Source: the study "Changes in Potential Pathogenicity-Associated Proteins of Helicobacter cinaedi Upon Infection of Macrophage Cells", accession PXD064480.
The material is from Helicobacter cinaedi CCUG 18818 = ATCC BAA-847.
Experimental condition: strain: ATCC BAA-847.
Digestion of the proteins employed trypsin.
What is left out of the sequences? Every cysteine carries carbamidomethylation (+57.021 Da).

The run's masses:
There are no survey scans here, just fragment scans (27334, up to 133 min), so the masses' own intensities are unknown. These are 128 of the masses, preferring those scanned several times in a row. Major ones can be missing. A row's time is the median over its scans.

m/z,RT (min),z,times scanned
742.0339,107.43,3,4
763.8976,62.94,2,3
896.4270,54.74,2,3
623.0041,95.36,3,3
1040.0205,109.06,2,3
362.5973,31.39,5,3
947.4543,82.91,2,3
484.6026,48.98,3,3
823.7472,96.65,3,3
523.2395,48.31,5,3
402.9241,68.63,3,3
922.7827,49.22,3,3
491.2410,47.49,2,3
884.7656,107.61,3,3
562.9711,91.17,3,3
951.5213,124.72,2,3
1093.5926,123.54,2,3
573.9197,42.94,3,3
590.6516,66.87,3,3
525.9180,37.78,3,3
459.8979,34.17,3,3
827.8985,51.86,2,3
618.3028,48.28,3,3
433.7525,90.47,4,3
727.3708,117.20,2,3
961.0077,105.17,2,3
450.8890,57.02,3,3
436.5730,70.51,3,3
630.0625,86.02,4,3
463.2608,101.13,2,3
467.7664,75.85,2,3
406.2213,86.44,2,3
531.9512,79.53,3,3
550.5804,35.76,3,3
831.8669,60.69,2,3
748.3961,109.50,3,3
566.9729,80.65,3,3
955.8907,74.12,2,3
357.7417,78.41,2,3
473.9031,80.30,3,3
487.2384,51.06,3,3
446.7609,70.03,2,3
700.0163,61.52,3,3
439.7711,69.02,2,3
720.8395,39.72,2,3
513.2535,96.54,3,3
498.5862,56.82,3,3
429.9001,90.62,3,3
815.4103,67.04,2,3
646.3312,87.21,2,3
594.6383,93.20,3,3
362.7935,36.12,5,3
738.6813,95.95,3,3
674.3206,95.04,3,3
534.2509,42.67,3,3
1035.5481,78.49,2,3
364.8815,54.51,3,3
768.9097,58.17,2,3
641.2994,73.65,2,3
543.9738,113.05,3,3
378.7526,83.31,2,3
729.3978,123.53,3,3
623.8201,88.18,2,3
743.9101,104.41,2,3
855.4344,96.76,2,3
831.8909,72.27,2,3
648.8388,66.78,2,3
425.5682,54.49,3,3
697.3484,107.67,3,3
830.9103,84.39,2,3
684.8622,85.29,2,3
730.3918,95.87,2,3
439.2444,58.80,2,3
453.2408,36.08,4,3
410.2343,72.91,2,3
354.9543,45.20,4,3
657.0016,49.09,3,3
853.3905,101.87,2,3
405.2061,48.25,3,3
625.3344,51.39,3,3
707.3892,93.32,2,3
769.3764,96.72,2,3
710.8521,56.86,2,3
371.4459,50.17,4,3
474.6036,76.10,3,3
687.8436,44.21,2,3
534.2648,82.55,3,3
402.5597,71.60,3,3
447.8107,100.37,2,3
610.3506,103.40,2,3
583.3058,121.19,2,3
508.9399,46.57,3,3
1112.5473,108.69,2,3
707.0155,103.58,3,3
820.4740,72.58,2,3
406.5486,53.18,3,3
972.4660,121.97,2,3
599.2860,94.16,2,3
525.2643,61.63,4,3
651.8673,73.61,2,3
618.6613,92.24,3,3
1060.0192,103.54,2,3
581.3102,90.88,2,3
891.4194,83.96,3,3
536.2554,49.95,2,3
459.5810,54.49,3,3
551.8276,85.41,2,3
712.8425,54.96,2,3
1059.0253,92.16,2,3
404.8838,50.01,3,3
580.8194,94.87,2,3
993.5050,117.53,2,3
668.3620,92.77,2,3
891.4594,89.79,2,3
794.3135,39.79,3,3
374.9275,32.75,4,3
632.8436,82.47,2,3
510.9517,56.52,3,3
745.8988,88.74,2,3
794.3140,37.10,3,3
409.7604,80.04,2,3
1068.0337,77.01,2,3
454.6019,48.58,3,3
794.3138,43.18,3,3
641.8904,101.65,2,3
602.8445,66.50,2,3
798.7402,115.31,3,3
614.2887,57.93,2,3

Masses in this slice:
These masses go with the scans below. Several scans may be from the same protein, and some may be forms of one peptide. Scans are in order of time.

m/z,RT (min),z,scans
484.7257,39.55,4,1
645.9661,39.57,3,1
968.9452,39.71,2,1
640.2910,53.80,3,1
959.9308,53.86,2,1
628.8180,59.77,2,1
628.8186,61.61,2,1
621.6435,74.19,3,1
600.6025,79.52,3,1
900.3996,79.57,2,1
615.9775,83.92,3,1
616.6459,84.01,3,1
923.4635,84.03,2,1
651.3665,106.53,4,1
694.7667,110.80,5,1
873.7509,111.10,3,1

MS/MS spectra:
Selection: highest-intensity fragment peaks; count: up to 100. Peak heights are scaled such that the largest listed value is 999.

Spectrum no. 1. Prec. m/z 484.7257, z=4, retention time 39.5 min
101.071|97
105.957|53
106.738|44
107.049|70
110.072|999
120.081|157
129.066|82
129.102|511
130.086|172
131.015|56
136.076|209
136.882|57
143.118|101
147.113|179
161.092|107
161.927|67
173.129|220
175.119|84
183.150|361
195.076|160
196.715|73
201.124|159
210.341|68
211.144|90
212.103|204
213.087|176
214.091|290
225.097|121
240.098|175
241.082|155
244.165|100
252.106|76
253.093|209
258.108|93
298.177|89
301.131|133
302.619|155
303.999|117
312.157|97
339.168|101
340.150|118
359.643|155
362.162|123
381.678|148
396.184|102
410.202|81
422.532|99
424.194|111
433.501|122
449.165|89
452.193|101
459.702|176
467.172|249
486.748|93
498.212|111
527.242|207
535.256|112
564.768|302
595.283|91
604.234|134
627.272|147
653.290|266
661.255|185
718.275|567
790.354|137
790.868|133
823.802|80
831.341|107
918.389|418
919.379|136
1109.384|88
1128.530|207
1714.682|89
Best hit: QEVAQDHPISLGGHCCK 0.99
Source protein: 4Fe-4S Mo/W bis-MGD-type domain-containing protein (HCBAA847_0623, A0AAI8MLF7)
Annotation: 147.113 is y1, 467.172 is y3, 604.234 is y4, 302.619 is y4++, 661.255 is y5, 718.275 is y6, 359.643 is y6++, 240.098 is y6+++, 918.389 is y8, 459.702 is y8++, 1128.530 is y10, 564.768 is y10++, 422.532 is y11+++, 790.354 is y14++, 527.242 is y14+++, 258.108 is b2, 129.102 is y1-H2O, 130.086 is y1-NH3, 449.165 is y3-H2O, 241.082 is b2-NH3, 339.168 is b3-H2O, 340.150 is b3-NH3, 410.202 is b4-H2O, 653.290 is b6-H2O, 101.071 is a1, 173.129 is internal IS-CO, 183.150 is internal PI-CO, 201.124 is internal IS, 211.144 is internal PI, 225.097 is internal DH-CO, 253.093 is internal DH, 298.177 is internal PIS, 110.072 is imm H

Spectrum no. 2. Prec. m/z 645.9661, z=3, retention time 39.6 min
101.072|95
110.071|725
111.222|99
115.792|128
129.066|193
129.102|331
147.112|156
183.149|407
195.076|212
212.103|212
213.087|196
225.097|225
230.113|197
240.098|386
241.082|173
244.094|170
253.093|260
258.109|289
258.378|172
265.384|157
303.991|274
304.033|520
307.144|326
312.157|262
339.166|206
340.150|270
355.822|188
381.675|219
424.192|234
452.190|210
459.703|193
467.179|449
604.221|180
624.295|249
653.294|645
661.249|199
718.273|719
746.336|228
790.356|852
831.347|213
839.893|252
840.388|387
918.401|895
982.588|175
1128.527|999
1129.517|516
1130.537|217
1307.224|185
Same neutral mass as scan 1, at another charge and at about the same time. Recurring here: scan 1's y3, y4, y5, y6, y8, y8++, y10 and y14++.
Best hit: QEVAQDHPISLGGHCCK 0.99
Source protein: 4Fe-4S Mo/W bis-MGD-type domain-containing protein (HCBAA847_0623, A0AAI8MLF7)
Annotation: 147.112 is y1, 307.144 is y2, 467.179 is y3, 604.221 is y4, 661.249 is y5, 718.273 is y6, 831.347 is y7, 918.401 is y8, 459.703 is y8++, 1128.527 is y10, 790.356 is y14++, 839.893 is y15++, 258.109 is b2, 129.102 is y1-H2O, 624.295 is y11-H2O++, 746.336 is y13-NH3++, 240.098 is b2-H2O, 241.082 is b2-NH3, 339.166 is b3-H2O, 340.150 is b3-NH3, 653.294 is b6-H2O, 101.072 is a1, 230.113 is a2, 225.097 is internal DH-CO, 244.094 is internal QD, 253.093 is internal DH, 452.190 is internal AQDH, 110.071 is imm H, 840.388 is y15++ isotope

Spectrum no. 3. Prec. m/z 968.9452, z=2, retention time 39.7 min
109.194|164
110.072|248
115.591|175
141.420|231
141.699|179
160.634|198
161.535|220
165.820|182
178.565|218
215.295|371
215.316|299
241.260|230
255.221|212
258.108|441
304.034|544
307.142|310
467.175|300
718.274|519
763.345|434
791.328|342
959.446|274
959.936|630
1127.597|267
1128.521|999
Best hit: QEVAQDHPISLGGHCCK as its M+1 isotope 0.90
Source protein: 4Fe-4S Mo/W bis-MGD-type domain-containing protein (HCBAA847_0623, A0AAI8MLF7)
Annotation: 307.142 is y2, 467.175 is y3, 718.274 is y6, 1128.521 is y10, 258.108 is b2, 791.328 is b7-NH3, 959.936 is prec-NH3++, 110.072 is imm H

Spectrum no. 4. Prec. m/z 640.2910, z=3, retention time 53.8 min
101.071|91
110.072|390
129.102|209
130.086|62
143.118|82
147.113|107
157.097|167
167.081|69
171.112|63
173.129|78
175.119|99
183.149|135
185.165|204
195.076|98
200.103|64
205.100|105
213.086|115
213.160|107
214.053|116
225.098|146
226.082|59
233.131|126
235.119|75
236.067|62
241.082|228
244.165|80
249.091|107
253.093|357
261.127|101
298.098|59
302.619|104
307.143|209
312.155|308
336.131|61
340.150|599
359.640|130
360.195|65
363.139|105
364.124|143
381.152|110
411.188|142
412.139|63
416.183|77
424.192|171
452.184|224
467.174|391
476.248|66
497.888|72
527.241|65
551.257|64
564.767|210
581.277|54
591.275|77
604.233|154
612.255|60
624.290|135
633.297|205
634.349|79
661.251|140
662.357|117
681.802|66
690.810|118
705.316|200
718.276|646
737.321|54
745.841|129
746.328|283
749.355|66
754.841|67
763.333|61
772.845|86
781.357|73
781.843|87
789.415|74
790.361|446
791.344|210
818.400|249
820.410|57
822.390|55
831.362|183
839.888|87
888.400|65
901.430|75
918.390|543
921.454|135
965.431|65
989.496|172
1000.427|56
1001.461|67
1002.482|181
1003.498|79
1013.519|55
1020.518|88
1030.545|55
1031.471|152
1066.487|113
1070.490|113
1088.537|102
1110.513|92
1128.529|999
Against scan 1, this peptide measures about 17.02 Da lighter. Shared peaks include scan 1's y5, y6, y6++, y8, y10, y10++, y14++ and y14+++. Shifted by that mass: scan 1's b2 to 241.082.
Best hit: [Gln->pyro-Glu]-QEVAQDHPISLGGHCCK 0.99
Source protein: 4Fe-4S Mo/W bis-MGD-type domain-containing protein (HCBAA847_0623, A0AAI8MLF7)
Annotation: 147.113 is y1, 307.143 is y2, 467.174 is y3, 604.233 is y4, 302.619 is y4++, 661.251 is y5, 718.276 is y6, 359.640 is y6++, 831.362 is y7, 416.183 is y7++, 918.390 is y8, 1031.471 is y9, 1128.529 is y10, 564.767 is y10++, 633.297 is y11++, 690.810 is y12++, 754.841 is y13++, 790.361 is y14++, 527.241 is y14+++, 839.888 is y15++, 241.082 is b2, 340.150 is b3, 411.188 is b4, 1001.461 is b9, 129.102 is y1-H2O, 130.086 is y1-NH3, 1110.513 is y10-H2O, 624.290 is y11-H2O++, 681.802 is y12-H2O++, 745.841 is y13-H2O++, 746.328 is y13-NH3++, 781.357 is y14-H2O++, 781.843 is y14-NH3++, 1070.490 is b10-H2O, 213.086 is a2, 312.155 is a3, 143.118 is internal VA-CO, 171.112 is internal VA, 200.103 is internal AQ, 225.098 is internal DH-CO, 235.119 is internal HP, 253.093 is internal DH, 298.098 is internal HC, 381.152 is internal QDH, 412.139 is internal GGHC, 101.071 is imm Q, 110.072 is imm H

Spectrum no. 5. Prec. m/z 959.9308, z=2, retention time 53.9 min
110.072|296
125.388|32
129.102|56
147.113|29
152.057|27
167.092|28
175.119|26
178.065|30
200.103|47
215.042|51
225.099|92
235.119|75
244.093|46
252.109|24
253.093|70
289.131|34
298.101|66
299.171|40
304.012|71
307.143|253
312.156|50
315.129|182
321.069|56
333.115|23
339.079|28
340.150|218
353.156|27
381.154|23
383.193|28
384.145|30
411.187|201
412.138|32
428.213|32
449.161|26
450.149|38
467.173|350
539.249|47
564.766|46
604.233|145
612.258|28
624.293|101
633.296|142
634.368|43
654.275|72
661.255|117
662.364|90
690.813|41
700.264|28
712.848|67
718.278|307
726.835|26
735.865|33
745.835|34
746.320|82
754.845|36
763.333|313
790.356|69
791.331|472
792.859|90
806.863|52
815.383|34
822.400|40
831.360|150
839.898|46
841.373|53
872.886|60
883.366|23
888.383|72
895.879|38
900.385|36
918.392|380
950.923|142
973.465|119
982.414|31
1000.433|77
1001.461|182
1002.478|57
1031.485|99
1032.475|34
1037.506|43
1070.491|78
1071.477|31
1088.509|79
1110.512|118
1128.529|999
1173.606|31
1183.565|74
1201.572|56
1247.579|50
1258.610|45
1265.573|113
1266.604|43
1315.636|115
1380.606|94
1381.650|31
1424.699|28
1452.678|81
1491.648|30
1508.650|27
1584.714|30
The same neutral mass as scan 4, at another charge and at about the same time. Recurring here: that scan's y9, y10, y10++, y11++, y12++, y13++, y14++ and y15++.
Best hit: [Gln->pyro-Glu]-QEVAQDHPISLGGHCCK 0.99
Source protein: 4Fe-4S Mo/W bis-MGD-type domain-containing protein (HCBAA847_0623, A0AAI8MLF7)
Annotation: 147.113 is y1, 307.143 is y2, 467.173 is y3, 604.233 is y4, 661.255 is y5, 718.278 is y6, 831.360 is y7, 918.392 is y8, 1031.485 is y9, 1128.529 is y10, 564.766 is y10++, 1265.573 is y11, 633.296 is y11++, 1380.606 is y12, 690.813 is y12++, 1508.650 is y13, 754.845 is y13++, 790.356 is y14++, 839.898 is y15++, 340.150 is b3, 411.187 is b4, 539.249 is b5, 654.275 is b6, 791.331 is b7, 888.383 is b8, 1001.461 is b9, 1088.509 is b10, 1201.572 is b11, 1258.610 is b12, 1315.636 is b13, 1452.678 is b14, 726.835 is b14++, 806.863 is b15++, 129.102 is y1-H2O, 289.131 is y2-H2O, 449.161 is y3-H2O, 450.149 is y3-NH3, 900.385 is y8-H2O, 1110.512 is y10-H2O, 1247.579 is y11-H2O, 624.293 is y11-H2O++, 1491.648 is y13-NH3, 745.835 is y13-H2O++, 746.320 is y13-NH3++, 1070.491 is b10-H2O, 1071.477 is b10-NH3, 1183.565 is b11-H2O, 312.156 is a3, 383.193 is a4, 763.333 is a7, 1424.699 is a14, 950.923 is prec-H2O++, 200.103 is internal AQ, 225.099 is internal DH-CO, 235.119 is internal HP, 244.093 is internal QD, 252.109 is internal GGH, 253.093 is internal DH, 299.171 is internal VAQ, 315.129 is internal AQD, 321.069 is internal CC, 381.154 is internal QDH, 412.138 is internal GGHC, 428.213 is internal EVAQ, 110.072 is imm H

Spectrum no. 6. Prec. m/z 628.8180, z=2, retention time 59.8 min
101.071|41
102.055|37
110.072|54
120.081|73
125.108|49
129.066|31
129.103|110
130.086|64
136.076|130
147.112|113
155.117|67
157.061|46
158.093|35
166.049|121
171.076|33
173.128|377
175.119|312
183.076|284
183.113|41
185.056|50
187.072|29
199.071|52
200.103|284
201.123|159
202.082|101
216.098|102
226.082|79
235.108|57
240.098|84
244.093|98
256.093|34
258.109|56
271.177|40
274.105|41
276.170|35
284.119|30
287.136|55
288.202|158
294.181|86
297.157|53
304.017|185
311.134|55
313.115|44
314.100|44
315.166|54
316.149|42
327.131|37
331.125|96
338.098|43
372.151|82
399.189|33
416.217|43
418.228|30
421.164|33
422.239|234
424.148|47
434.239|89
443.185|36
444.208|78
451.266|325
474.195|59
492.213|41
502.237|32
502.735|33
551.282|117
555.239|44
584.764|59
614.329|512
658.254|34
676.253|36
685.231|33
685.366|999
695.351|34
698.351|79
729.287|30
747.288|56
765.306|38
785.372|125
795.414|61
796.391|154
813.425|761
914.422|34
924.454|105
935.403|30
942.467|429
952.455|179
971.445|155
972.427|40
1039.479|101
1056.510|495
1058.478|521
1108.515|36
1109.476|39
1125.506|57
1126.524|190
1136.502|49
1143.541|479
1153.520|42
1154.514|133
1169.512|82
Best hit: LSNEQAYYLR 0.99
Source protein: 4Fe-4S Mo/W bis-MGD-type domain-containing protein (HCBAA847_0623, A0AAI8MLF7)
Annotation: 175.119 is y1, 288.202 is y2, 451.266 is y3, 614.329 is y4, 685.366 is y5, 813.425 is y6, 942.467 is y7, 1056.510 is y8, 1143.541 is y9, 201.123 is b2, 315.166 is b3, 444.208 is b4, 158.093 is y1-NH3, 271.177 is y2-NH3, 434.239 is y3-NH3, 796.391 is y6-NH3, 924.454 is y7-H2O, 1039.479 is y8-NH3, 1126.524 is y9-NH3, 183.113 is b2-H2O, 297.157 is b3-H2O, 555.239 is b5-NH3, 173.128 is a2, 416.217 is a4, 200.103 is internal QA, 202.082 is internal SN, 216.098 is internal NE-CO, 226.082 is internal NE-H2O, 235.108 is internal AY, 240.098 is internal EQ-H2O, 244.093 is internal NE, 258.109 is internal EQ, 313.115 is internal SNE-H2O, 327.131 is internal YY, 331.125 is internal SNE, 372.151 is internal NEQ, 443.185 is internal NEQA, 101.071 is imm Q, 102.055 is imm E, 136.076 is imm Y

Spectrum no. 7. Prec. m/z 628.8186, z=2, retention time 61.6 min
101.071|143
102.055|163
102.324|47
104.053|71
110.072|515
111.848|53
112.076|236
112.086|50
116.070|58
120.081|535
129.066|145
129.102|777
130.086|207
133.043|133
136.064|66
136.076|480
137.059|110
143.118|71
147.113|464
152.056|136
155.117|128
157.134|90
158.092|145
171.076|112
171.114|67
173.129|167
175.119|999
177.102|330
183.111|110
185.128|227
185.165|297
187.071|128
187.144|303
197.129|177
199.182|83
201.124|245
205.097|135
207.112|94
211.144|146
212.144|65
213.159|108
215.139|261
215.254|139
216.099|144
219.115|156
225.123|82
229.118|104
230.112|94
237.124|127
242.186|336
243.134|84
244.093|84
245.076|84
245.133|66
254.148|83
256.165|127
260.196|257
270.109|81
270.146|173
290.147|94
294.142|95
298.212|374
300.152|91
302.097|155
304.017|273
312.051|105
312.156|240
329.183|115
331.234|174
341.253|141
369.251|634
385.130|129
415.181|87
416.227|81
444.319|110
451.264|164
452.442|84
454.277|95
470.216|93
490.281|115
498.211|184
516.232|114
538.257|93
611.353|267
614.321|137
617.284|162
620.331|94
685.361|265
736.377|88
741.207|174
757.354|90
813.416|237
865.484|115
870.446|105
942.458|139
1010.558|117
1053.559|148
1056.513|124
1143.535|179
Same precursor as scan 6, but 2 min later. Recurring here: that scan's y1, y3, y4, y5, y6, y7, y8 and y9.
Best hit: LSNEQAYYLR 0.99
Source protein: 4Fe-4S Mo/W bis-MGD-type domain-containing protein (HCBAA847_0623, A0AAI8MLF7)
Annotation: 175.119 is y1, 451.264 is y3, 614.321 is y4, 685.361 is y5, 813.416 is y6, 942.458 is y7, 1056.513 is y8, 1143.535 is y9, 201.124 is b2, 158.092 is y1-NH3, 183.111 is b2-H2O, 173.129 is a2, 101.071 is imm Q, 102.055 is imm E, 112.086 is imm R-NH3, 136.076 is imm Y

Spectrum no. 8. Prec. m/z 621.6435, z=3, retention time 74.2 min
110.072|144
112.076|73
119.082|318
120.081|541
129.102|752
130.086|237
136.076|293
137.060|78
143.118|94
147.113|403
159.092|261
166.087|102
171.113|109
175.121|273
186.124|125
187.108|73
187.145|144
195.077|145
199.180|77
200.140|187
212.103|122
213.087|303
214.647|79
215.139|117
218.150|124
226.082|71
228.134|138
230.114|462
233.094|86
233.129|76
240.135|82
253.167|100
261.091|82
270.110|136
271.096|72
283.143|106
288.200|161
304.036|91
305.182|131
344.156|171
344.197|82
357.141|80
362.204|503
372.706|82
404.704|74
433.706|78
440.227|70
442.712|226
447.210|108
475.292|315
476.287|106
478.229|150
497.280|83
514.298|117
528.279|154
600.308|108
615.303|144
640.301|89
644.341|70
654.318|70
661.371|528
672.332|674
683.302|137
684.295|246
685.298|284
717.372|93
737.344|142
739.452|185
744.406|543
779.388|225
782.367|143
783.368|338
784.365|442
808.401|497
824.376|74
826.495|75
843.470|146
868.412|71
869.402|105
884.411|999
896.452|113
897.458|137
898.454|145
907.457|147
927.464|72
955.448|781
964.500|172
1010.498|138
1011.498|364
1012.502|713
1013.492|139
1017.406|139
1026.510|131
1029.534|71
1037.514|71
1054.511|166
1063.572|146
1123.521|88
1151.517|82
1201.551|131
Best hit: IREESGPDAVM[Oxidation]WIGSAK as its M+1 isotope 0.99
Source protein: 4Fe-4S Mo/W bis-MGD-type domain-containing protein (HCBAA847_0623, A0AAI8MLF7)
Annotation: 147.113 is y1, 218.150 is y2, 305.182 is y3, 362.204 is y4, 475.292 is y5, 661.371 is y6, 808.401 is y7, 404.704 is y7++, 528.279 is b4, 615.303 is b5, 672.332 is b6, 884.411 is b8, 442.712 is b8++, 955.448 is b9, 478.229 is b9++, 1054.511 is b10, 1201.551 is b11, 129.102 is y1-H2O, 130.086 is y1-NH3, 200.140 is y2-H2O, 344.197 is y4-H2O, 644.341 is y6-NH3, 744.406 is y7-CH4SO, 372.706 is y7-CH4SO++, 843.470 is y8-CH4SO, 1029.534 is y10-CH4SO, 253.167 is b2-NH3, 654.318 is b6-H2O, 433.706 is b8-H2O++, 270.110 is internal GPD, 357.141 is internal SGPD, 447.210 is internal M[Oxidation]WI, 159.092 is imm W

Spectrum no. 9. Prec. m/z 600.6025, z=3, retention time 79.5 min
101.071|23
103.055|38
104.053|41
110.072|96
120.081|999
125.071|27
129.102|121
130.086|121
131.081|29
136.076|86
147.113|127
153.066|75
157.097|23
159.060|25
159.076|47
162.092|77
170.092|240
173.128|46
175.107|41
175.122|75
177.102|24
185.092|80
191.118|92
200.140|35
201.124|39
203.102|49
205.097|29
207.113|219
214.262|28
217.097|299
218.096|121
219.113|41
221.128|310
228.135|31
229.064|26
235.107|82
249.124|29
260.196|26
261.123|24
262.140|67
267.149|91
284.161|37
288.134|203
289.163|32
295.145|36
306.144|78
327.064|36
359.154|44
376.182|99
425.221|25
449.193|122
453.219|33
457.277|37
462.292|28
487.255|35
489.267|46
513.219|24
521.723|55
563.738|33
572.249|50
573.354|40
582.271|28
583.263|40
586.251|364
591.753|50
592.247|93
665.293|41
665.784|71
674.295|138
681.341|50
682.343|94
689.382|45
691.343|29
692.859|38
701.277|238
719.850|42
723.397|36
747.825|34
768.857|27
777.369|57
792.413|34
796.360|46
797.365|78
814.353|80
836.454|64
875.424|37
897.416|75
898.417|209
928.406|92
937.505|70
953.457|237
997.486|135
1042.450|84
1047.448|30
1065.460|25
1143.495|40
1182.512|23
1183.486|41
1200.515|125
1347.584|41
Best hit: FSAFFGTNNLDHCNR 0.99
Source protein: 4Fe-4S Mo/W bis-MGD-type domain-containing protein (HCBAA847_0623, A0AAI8MLF7)
Annotation: 175.122 is y1, 289.163 is y2, 449.193 is y3, 586.251 is y4, 701.277 is y5, 814.353 is y6, 928.406 is y7, 1042.450 is y8, 521.723 is y8++, 1143.495 is y9, 572.249 is y9++, 1200.515 is y10, 1347.584 is y11, 674.295 is y11++, 747.825 is y12++, 235.107 is b2, 306.144 is b3, 453.219 is b4, 796.360 is y6-H2O, 513.219 is y8-NH3++, 563.738 is y9-NH3++, 1182.512 is y10-H2O, 1183.486 is y10-NH3, 591.753 is y10-H2O++, 592.247 is y10-NH3++, 665.293 is y11-H2O++, 665.784 is y11-NH3++, 217.097 is b2-H2O, 288.134 is b3-H2O, 582.271 is b5-H2O, 207.113 is a2, 425.221 is a4, 131.081 is internal SA-CO, 159.076 is internal SA, 177.102 is internal FG-CO, 191.118 is internal AF-CO, 200.140 is internal NL-CO, 205.097 is internal FG, 219.113 is internal AF, 228.135 is internal NL, 267.149 is internal FF-CO, 295.145 is internal FF, 110.072 is imm H, 120.081 is imm F

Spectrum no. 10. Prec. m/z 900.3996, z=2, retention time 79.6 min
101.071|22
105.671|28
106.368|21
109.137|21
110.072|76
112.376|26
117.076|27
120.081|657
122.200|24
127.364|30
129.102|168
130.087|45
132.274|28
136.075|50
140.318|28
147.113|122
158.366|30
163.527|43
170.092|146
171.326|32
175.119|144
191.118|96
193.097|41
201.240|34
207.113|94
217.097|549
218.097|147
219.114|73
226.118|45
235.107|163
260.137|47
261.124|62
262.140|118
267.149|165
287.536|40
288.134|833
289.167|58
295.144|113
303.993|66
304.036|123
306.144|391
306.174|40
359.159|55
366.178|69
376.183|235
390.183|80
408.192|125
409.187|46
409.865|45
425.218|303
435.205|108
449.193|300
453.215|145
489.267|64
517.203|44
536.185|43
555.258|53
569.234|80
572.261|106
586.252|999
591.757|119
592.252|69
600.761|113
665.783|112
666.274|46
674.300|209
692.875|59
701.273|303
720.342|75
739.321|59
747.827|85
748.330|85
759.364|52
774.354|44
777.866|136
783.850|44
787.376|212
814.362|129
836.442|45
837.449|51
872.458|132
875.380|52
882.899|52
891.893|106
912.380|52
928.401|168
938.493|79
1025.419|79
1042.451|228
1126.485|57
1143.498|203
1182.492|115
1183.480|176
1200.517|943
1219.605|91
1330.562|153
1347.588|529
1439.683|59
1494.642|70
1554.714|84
The same neutral mass as scan 9, in a different charge state and at about the same time. Shared peaks include scan 9's y7, y8, y9, y9++, y10, y11, y11++ and y12++.
Best hit: FSAFFGTNNLDHCNR 0.99
Source protein: 4Fe-4S Mo/W bis-MGD-type domain-containing protein (HCBAA847_0623, A0AAI8MLF7)
Annotation: 175.119 is y1, 289.167 is y2, 449.193 is y3, 586.252 is y4, 701.273 is y5, 814.362 is y6, 928.401 is y7, 1042.451 is y8, 1143.498 is y9, 572.261 is y9++, 1200.517 is y10, 600.761 is y10++, 1347.588 is y11, 674.300 is y11++, 1494.642 is y12, 747.827 is y12++, 235.107 is b2, 306.144 is b3, 453.215 is b4, 569.234 is y4-NH3, 1025.419 is y8-NH3, 1126.485 is y9-NH3, 1182.492 is y10-H2O, 1183.480 is y10-NH3, 591.757 is y10-H2O++, 592.252 is y10-NH3++, 1330.562 is y11-NH3, 665.783 is y11-NH3++, 739.321 is y12-NH3++, 774.354 is y13-H2O++, 217.097 is b2-H2O, 288.134 is b3-H2O, 435.205 is b4-H2O, 207.113 is a2, 425.218 is a4, 891.893 is prec-NH3++, 191.118 is internal AF-CO, 219.114 is internal AF, 267.149 is internal FF-CO, 295.144 is internal FF, 366.178 is internal AFF, 110.072 is imm H, 120.081 is imm F, 748.330 is y12++ isotope

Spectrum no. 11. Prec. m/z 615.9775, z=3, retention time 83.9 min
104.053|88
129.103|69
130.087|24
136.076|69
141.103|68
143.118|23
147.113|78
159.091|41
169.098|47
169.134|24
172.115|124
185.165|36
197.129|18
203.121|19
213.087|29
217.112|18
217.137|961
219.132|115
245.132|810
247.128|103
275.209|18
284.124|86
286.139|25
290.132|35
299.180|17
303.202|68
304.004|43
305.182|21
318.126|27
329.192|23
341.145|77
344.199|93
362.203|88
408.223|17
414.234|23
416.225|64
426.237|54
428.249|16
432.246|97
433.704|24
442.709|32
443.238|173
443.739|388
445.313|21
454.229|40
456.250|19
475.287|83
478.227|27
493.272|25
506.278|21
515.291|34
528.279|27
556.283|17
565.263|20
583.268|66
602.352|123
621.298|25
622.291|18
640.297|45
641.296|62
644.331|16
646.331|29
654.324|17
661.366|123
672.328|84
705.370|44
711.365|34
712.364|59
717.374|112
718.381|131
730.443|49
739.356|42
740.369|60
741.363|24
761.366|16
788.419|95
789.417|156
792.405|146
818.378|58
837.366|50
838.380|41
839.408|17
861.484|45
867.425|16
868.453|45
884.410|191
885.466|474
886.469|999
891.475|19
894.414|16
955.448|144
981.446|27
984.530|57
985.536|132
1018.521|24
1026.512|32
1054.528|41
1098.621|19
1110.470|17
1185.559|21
Best hit: IREESGPDAVMWIGSAK 0.99
Source protein: 4Fe-4S Mo/W bis-MGD-type domain-containing protein (HCBAA847_0623, A0AAI8MLF7)
Annotation: 147.113 is y1, 305.182 is y3, 362.203 is y4, 475.287 is y5, 661.366 is y6, 792.405 is y7, 891.475 is y8, 528.279 is b4, 672.328 is b6, 884.410 is b8, 442.709 is b8++, 955.448 is b9, 478.227 is b9++, 1185.559 is b11, 129.103 is y1-H2O, 130.087 is y1-NH3, 654.324 is b6-H2O, 433.704 is b8-H2O++, 104.053 is imm M, 159.091 is imm W
Likely co-fragmented peptide: MLVPADGIEGVK, 2+, precursor 614.83. Ions: 245.132 is b2, 303.202 is y3, 344.199 is b3, 432.246 is y4, 602.352 is y6, 717.374 is y7, 788.419 is y8, 885.466 is y9, 984.530 is y10

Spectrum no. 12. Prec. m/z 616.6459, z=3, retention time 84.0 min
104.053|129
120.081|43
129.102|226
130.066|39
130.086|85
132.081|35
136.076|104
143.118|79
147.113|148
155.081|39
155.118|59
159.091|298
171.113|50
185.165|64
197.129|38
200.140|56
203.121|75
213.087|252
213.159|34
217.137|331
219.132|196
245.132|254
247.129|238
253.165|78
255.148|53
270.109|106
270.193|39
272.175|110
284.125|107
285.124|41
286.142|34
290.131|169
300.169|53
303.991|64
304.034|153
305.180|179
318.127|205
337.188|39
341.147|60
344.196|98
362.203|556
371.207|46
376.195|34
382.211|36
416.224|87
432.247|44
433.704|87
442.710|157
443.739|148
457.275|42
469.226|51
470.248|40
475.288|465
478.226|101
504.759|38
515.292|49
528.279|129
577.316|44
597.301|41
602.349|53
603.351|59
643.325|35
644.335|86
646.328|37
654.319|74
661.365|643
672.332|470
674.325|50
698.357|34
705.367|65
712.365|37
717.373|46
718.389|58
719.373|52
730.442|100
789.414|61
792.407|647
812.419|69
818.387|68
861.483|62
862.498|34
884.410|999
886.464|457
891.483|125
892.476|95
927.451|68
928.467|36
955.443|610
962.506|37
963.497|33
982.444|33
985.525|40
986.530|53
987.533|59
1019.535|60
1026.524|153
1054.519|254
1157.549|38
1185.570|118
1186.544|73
Best hit: IREESGPDAVMWIGSAK as its M+2 isotope 0.99
Source protein: 4Fe-4S Mo/W bis-MGD-type domain-containing protein (HCBAA847_0623, A0AAI8MLF7)
Annotation: 147.113 is y1, 305.180 is y3, 362.203 is y4, 475.288 is y5, 661.365 is y6, 792.407 is y7, 891.483 is y8, 962.506 is y9, 270.193 is b2, 528.279 is b4, 672.332 is b6, 884.410 is b8, 442.710 is b8++, 955.443 is b9, 478.226 is b9++, 1054.519 is b10, 1185.570 is b11, 129.102 is y1-H2O, 130.086 is y1-NH3, 200.140 is y2-H2O, 344.196 is y4-H2O, 457.275 is y5-H2O, 644.335 is y6-NH3, 1157.549 is y11-NH3, 253.165 is b2-NH3, 382.211 is b3-NH3, 597.301 is b5-H2O, 654.319 is b6-H2O, 376.195 is b7-H2O++, 433.704 is b8-H2O++, 469.226 is b9-H2O++, 927.451 is a9, 1026.524 is a10, 143.118 is internal AV-CO, 155.081 is internal GP, 171.113 is internal AV, 213.087 is internal PD, 270.109 is internal GPD, 272.175 is internal WI-CO, 284.125 is internal PDA, 286.142 is internal DAV, 290.131 is internal MW-CO, 300.169 is internal WI, 318.127 is internal MW, 341.147 is internal GPDA, 104.053 is imm M, 159.091 is imm W

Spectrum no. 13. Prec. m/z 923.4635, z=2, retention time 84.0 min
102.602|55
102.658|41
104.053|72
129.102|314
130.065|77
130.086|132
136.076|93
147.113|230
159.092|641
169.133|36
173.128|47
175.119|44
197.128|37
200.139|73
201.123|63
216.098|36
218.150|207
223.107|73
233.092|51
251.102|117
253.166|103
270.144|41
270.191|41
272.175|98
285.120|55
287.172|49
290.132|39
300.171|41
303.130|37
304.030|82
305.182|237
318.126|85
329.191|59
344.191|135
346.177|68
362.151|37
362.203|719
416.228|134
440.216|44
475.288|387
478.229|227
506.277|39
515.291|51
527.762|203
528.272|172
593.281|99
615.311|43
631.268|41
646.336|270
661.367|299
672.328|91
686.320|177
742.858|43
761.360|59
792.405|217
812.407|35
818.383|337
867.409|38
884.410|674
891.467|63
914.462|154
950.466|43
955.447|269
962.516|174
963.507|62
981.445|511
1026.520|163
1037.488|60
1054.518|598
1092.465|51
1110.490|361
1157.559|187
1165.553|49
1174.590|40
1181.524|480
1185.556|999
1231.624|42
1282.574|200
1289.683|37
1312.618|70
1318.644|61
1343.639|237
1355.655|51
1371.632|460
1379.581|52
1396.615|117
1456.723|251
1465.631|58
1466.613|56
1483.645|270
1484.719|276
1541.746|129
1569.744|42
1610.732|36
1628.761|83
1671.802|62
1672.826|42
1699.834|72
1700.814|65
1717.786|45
The same neutral mass as scan 11, at another charge and at about the same time. The peaks in common include that scan's b11, y1, y3, y4, y5, y6, y7 and y8.
Best hit: IREESGPDAVMWIGSAK 0.99
Source protein: 4Fe-4S Mo/W bis-MGD-type domain-containing protein (HCBAA847_0623, A0AAI8MLF7)
Annotation: 147.113 is y1, 218.150 is y2, 305.182 is y3, 362.203 is y4, 475.288 is y5, 661.367 is y6, 792.405 is y7, 891.467 is y8, 962.516 is y9, 1174.590 is y11, 1231.624 is y12, 1318.644 is y13, 270.191 is b2, 528.272 is b4, 615.311 is b5, 672.328 is b6, 884.410 is b8, 955.447 is b9, 478.229 is b9++, 1054.518 is b10, 527.762 is b10++, 1185.556 is b11, 593.281 is b11++, 1371.632 is b12, 686.320 is b12++, 1484.719 is b13, 742.858 is b13++, 1541.746 is b14, 1628.761 is b15, 129.102 is y1-H2O, 130.086 is y1-NH3, 200.139 is y2-H2O, 201.123 is y2-NH3, 287.172 is y3-H2O, 344.191 is y4-H2O, 1157.559 is y11-NH3, 253.166 is b2-NH3, 1037.488 is b10-NH3, 1026.520 is a10, 1343.639 is a12, 1456.723 is a13, 914.462 is prec-H2O++, 216.098 is internal GSA, 272.175 is internal WI-CO, 290.132 is internal MW-CO, 300.171 is internal WI, 318.126 is internal MW, 104.053 is imm M, 159.092 is imm W
Likely co-fragmented peptide: YSISNTAEYGDMVSGPR, 2+, precursor 923.92. Ions: 175.119 is y1, 251.102 is b2, 329.191 is y3, 416.228 is y4, 515.291 is y5, 646.336 is y6, 761.360 is y7, 818.383 is y8, 981.445 is y9, 1110.490 is y10, 1181.524 is y11, 1282.574 is y12, 1396.615 is y13, 1483.645 is y14

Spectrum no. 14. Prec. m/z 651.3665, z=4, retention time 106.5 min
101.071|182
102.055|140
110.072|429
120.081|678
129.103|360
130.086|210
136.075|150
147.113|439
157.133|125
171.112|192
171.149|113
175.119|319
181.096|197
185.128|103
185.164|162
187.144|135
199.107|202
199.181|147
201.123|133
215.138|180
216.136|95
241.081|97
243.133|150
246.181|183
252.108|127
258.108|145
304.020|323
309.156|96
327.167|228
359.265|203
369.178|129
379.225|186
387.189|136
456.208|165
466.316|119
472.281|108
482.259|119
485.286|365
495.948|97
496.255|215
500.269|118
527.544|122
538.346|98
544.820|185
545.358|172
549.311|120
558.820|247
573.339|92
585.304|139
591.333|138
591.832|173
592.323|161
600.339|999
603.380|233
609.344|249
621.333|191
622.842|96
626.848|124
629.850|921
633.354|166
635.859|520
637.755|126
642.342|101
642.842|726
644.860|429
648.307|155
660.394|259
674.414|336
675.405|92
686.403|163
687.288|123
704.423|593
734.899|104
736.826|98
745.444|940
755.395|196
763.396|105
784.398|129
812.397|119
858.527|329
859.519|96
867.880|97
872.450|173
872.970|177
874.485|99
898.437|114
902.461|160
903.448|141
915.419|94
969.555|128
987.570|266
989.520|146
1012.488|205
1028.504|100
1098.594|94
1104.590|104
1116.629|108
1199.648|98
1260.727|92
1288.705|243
Best hit: no reliable match

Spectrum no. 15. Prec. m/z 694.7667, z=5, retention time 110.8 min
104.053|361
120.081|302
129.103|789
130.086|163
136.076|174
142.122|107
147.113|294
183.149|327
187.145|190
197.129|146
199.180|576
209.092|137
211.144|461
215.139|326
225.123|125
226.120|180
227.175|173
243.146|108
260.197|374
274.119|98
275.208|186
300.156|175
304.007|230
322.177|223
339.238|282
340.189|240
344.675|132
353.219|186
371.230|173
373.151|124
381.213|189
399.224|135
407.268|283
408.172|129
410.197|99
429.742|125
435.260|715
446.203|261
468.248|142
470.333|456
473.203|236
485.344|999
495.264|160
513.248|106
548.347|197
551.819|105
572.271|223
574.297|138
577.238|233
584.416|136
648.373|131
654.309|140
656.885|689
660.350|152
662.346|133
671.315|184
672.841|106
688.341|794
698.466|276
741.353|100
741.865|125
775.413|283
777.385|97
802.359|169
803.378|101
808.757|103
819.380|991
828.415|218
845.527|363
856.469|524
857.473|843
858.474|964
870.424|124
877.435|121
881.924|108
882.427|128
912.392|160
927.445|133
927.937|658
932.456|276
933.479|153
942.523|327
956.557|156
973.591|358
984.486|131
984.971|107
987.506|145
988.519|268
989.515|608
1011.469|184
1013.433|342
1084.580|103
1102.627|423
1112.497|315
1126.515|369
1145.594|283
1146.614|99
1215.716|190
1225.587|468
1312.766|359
Best hit: unknown

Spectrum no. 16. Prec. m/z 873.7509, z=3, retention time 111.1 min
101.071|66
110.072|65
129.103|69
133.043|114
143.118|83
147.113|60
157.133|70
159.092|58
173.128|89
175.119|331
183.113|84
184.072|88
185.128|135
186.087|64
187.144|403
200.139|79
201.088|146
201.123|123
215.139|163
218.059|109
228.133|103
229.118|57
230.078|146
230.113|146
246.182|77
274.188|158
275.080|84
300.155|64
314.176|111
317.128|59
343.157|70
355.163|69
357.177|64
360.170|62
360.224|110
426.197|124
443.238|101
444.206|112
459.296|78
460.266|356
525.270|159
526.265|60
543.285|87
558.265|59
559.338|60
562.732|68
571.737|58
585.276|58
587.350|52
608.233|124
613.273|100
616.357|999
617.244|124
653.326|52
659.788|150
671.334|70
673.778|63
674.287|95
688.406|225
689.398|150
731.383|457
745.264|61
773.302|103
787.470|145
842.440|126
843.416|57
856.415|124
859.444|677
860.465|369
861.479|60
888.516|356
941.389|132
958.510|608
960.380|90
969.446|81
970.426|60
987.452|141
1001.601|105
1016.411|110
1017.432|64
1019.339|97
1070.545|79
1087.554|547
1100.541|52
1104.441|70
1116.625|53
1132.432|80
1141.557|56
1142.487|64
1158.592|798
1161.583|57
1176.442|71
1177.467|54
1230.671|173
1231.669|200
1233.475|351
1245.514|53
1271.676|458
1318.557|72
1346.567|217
Best hit: TICTHCSVGCGIIAEVQDGVWVR as its M+2 isotope 0.99
Source protein: 4Fe-4S Mo/W bis-MGD-type domain-containing protein (HCBAA847_0623, A0AAI8MLF7)
Annotation: 175.119 is y1, 274.188 is y2, 460.266 is y3, 559.338 is y4, 616.357 is y5, 731.383 is y6, 859.444 is y7, 958.510 is y8, 1087.554 is y9, 1158.592 is y10, 1271.676 is y11, 215.139 is b2, 613.273 is b5, 773.302 is b6, 1233.475 is b11, 617.244 is b11++, 1346.567 is b12, 443.238 is y3-NH3, 1141.557 is y10-NH3, 941.389 is b8-H2O, 608.233 is b11-H2O++, 187.144 is a2, 157.133 is internal IA-CO, 185.128 is internal IA, 200.139 is internal VQ-CO, 201.088 is internal AE, 201.123 is internal EV-CO, 218.059 is internal GC, 228.133 is internal VQ, 229.118 is internal EV, 275.080 is internal GCG, 300.155 is internal AEV, 317.128 is internal VGC, 357.177 is internal EVQ, 101.071 is imm Q, 110.072 is imm H, 133.043 is imm C(cam), 159.092 is imm W

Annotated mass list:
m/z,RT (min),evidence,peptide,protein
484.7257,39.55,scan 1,QEVAQDHPISLGGHCCK,4Fe-4S Mo/W bis-MGD-type domain-containing protein (A0AAI8MLF7)
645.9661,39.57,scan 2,QEVAQDHPISLGGHCCK,4Fe-4S Mo/W bis-MGD-type domain-containing protein (A0AAI8MLF7)
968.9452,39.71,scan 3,QEVAQDHPISLGGHCCK as its M+1 isotope,4Fe-4S Mo/W bis-MGD-type domain-containing protein (A0AAI8MLF7)
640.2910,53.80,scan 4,[Gln->pyro-Glu]-QEVAQDHPISLGGHCCK,4Fe-4S Mo/W bis-MGD-type domain-containing protein (A0AAI8MLF7)
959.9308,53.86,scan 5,[Gln->pyro-Glu]-QEVAQDHPISLGGHCCK,4Fe-4S Mo/W bis-MGD-type domain-containing protein (A0AAI8MLF7)
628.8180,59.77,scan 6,LSNEQAYYLR,4Fe-4S Mo/W bis-MGD-type domain-containing protein (A0AAI8MLF7)
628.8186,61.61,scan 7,LSNEQAYYLR,4Fe-4S Mo/W bis-MGD-type domain-containing protein (A0AAI8MLF7)
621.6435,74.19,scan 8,IREESGPDAVM[Oxidation]WIGSAK as its M+1 isotope,4Fe-4S Mo/W bis-MGD-type domain-containing protein (A0AAI8MLF7)
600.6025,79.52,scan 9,FSAFFGTNNLDHCNR,4Fe-4S Mo/W bis-MGD-type domain-containing protein (A0AAI8MLF7)
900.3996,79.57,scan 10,FSAFFGTNNLDHCNR,4Fe-4S Mo/W bis-MGD-type domain-containing protein (A0AAI8MLF7)
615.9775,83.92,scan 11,IREESGPDAVMWIGSAK,4Fe-4S Mo/W bis-MGD-type domain-containing protein (A0AAI8MLF7)
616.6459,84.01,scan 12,IREESGPDAVMWIGSAK as its M+2 isotope,4Fe-4S Mo/W bis-MGD-type domain-containing protein (A0AAI8MLF7)
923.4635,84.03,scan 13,IREESGPDAVMWIGSAK,4Fe-4S Mo/W bis-MGD-type domain-containing protein (A0AAI8MLF7)
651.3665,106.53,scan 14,no label,-
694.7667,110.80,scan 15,no label,-
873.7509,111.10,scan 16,TICTHCSVGCGIIAEVQDGVWVR as its M+2 isotope,4Fe-4S Mo/W bis-MGD-type domain-containing protein (A0AAI8MLF7)

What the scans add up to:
- Scans 1, 2, 3, 4, 5, 6, 7, 8, 9, 10, 11, 12, 13 and 16: 5 peptides of 4Fe-4S Mo/W bis-MGD-type domain-containing protein (HCBAA847_0623, A0AAI8MLF7). These scans cover residues 58-97, 141-167 and 169-183 of its 184 residues.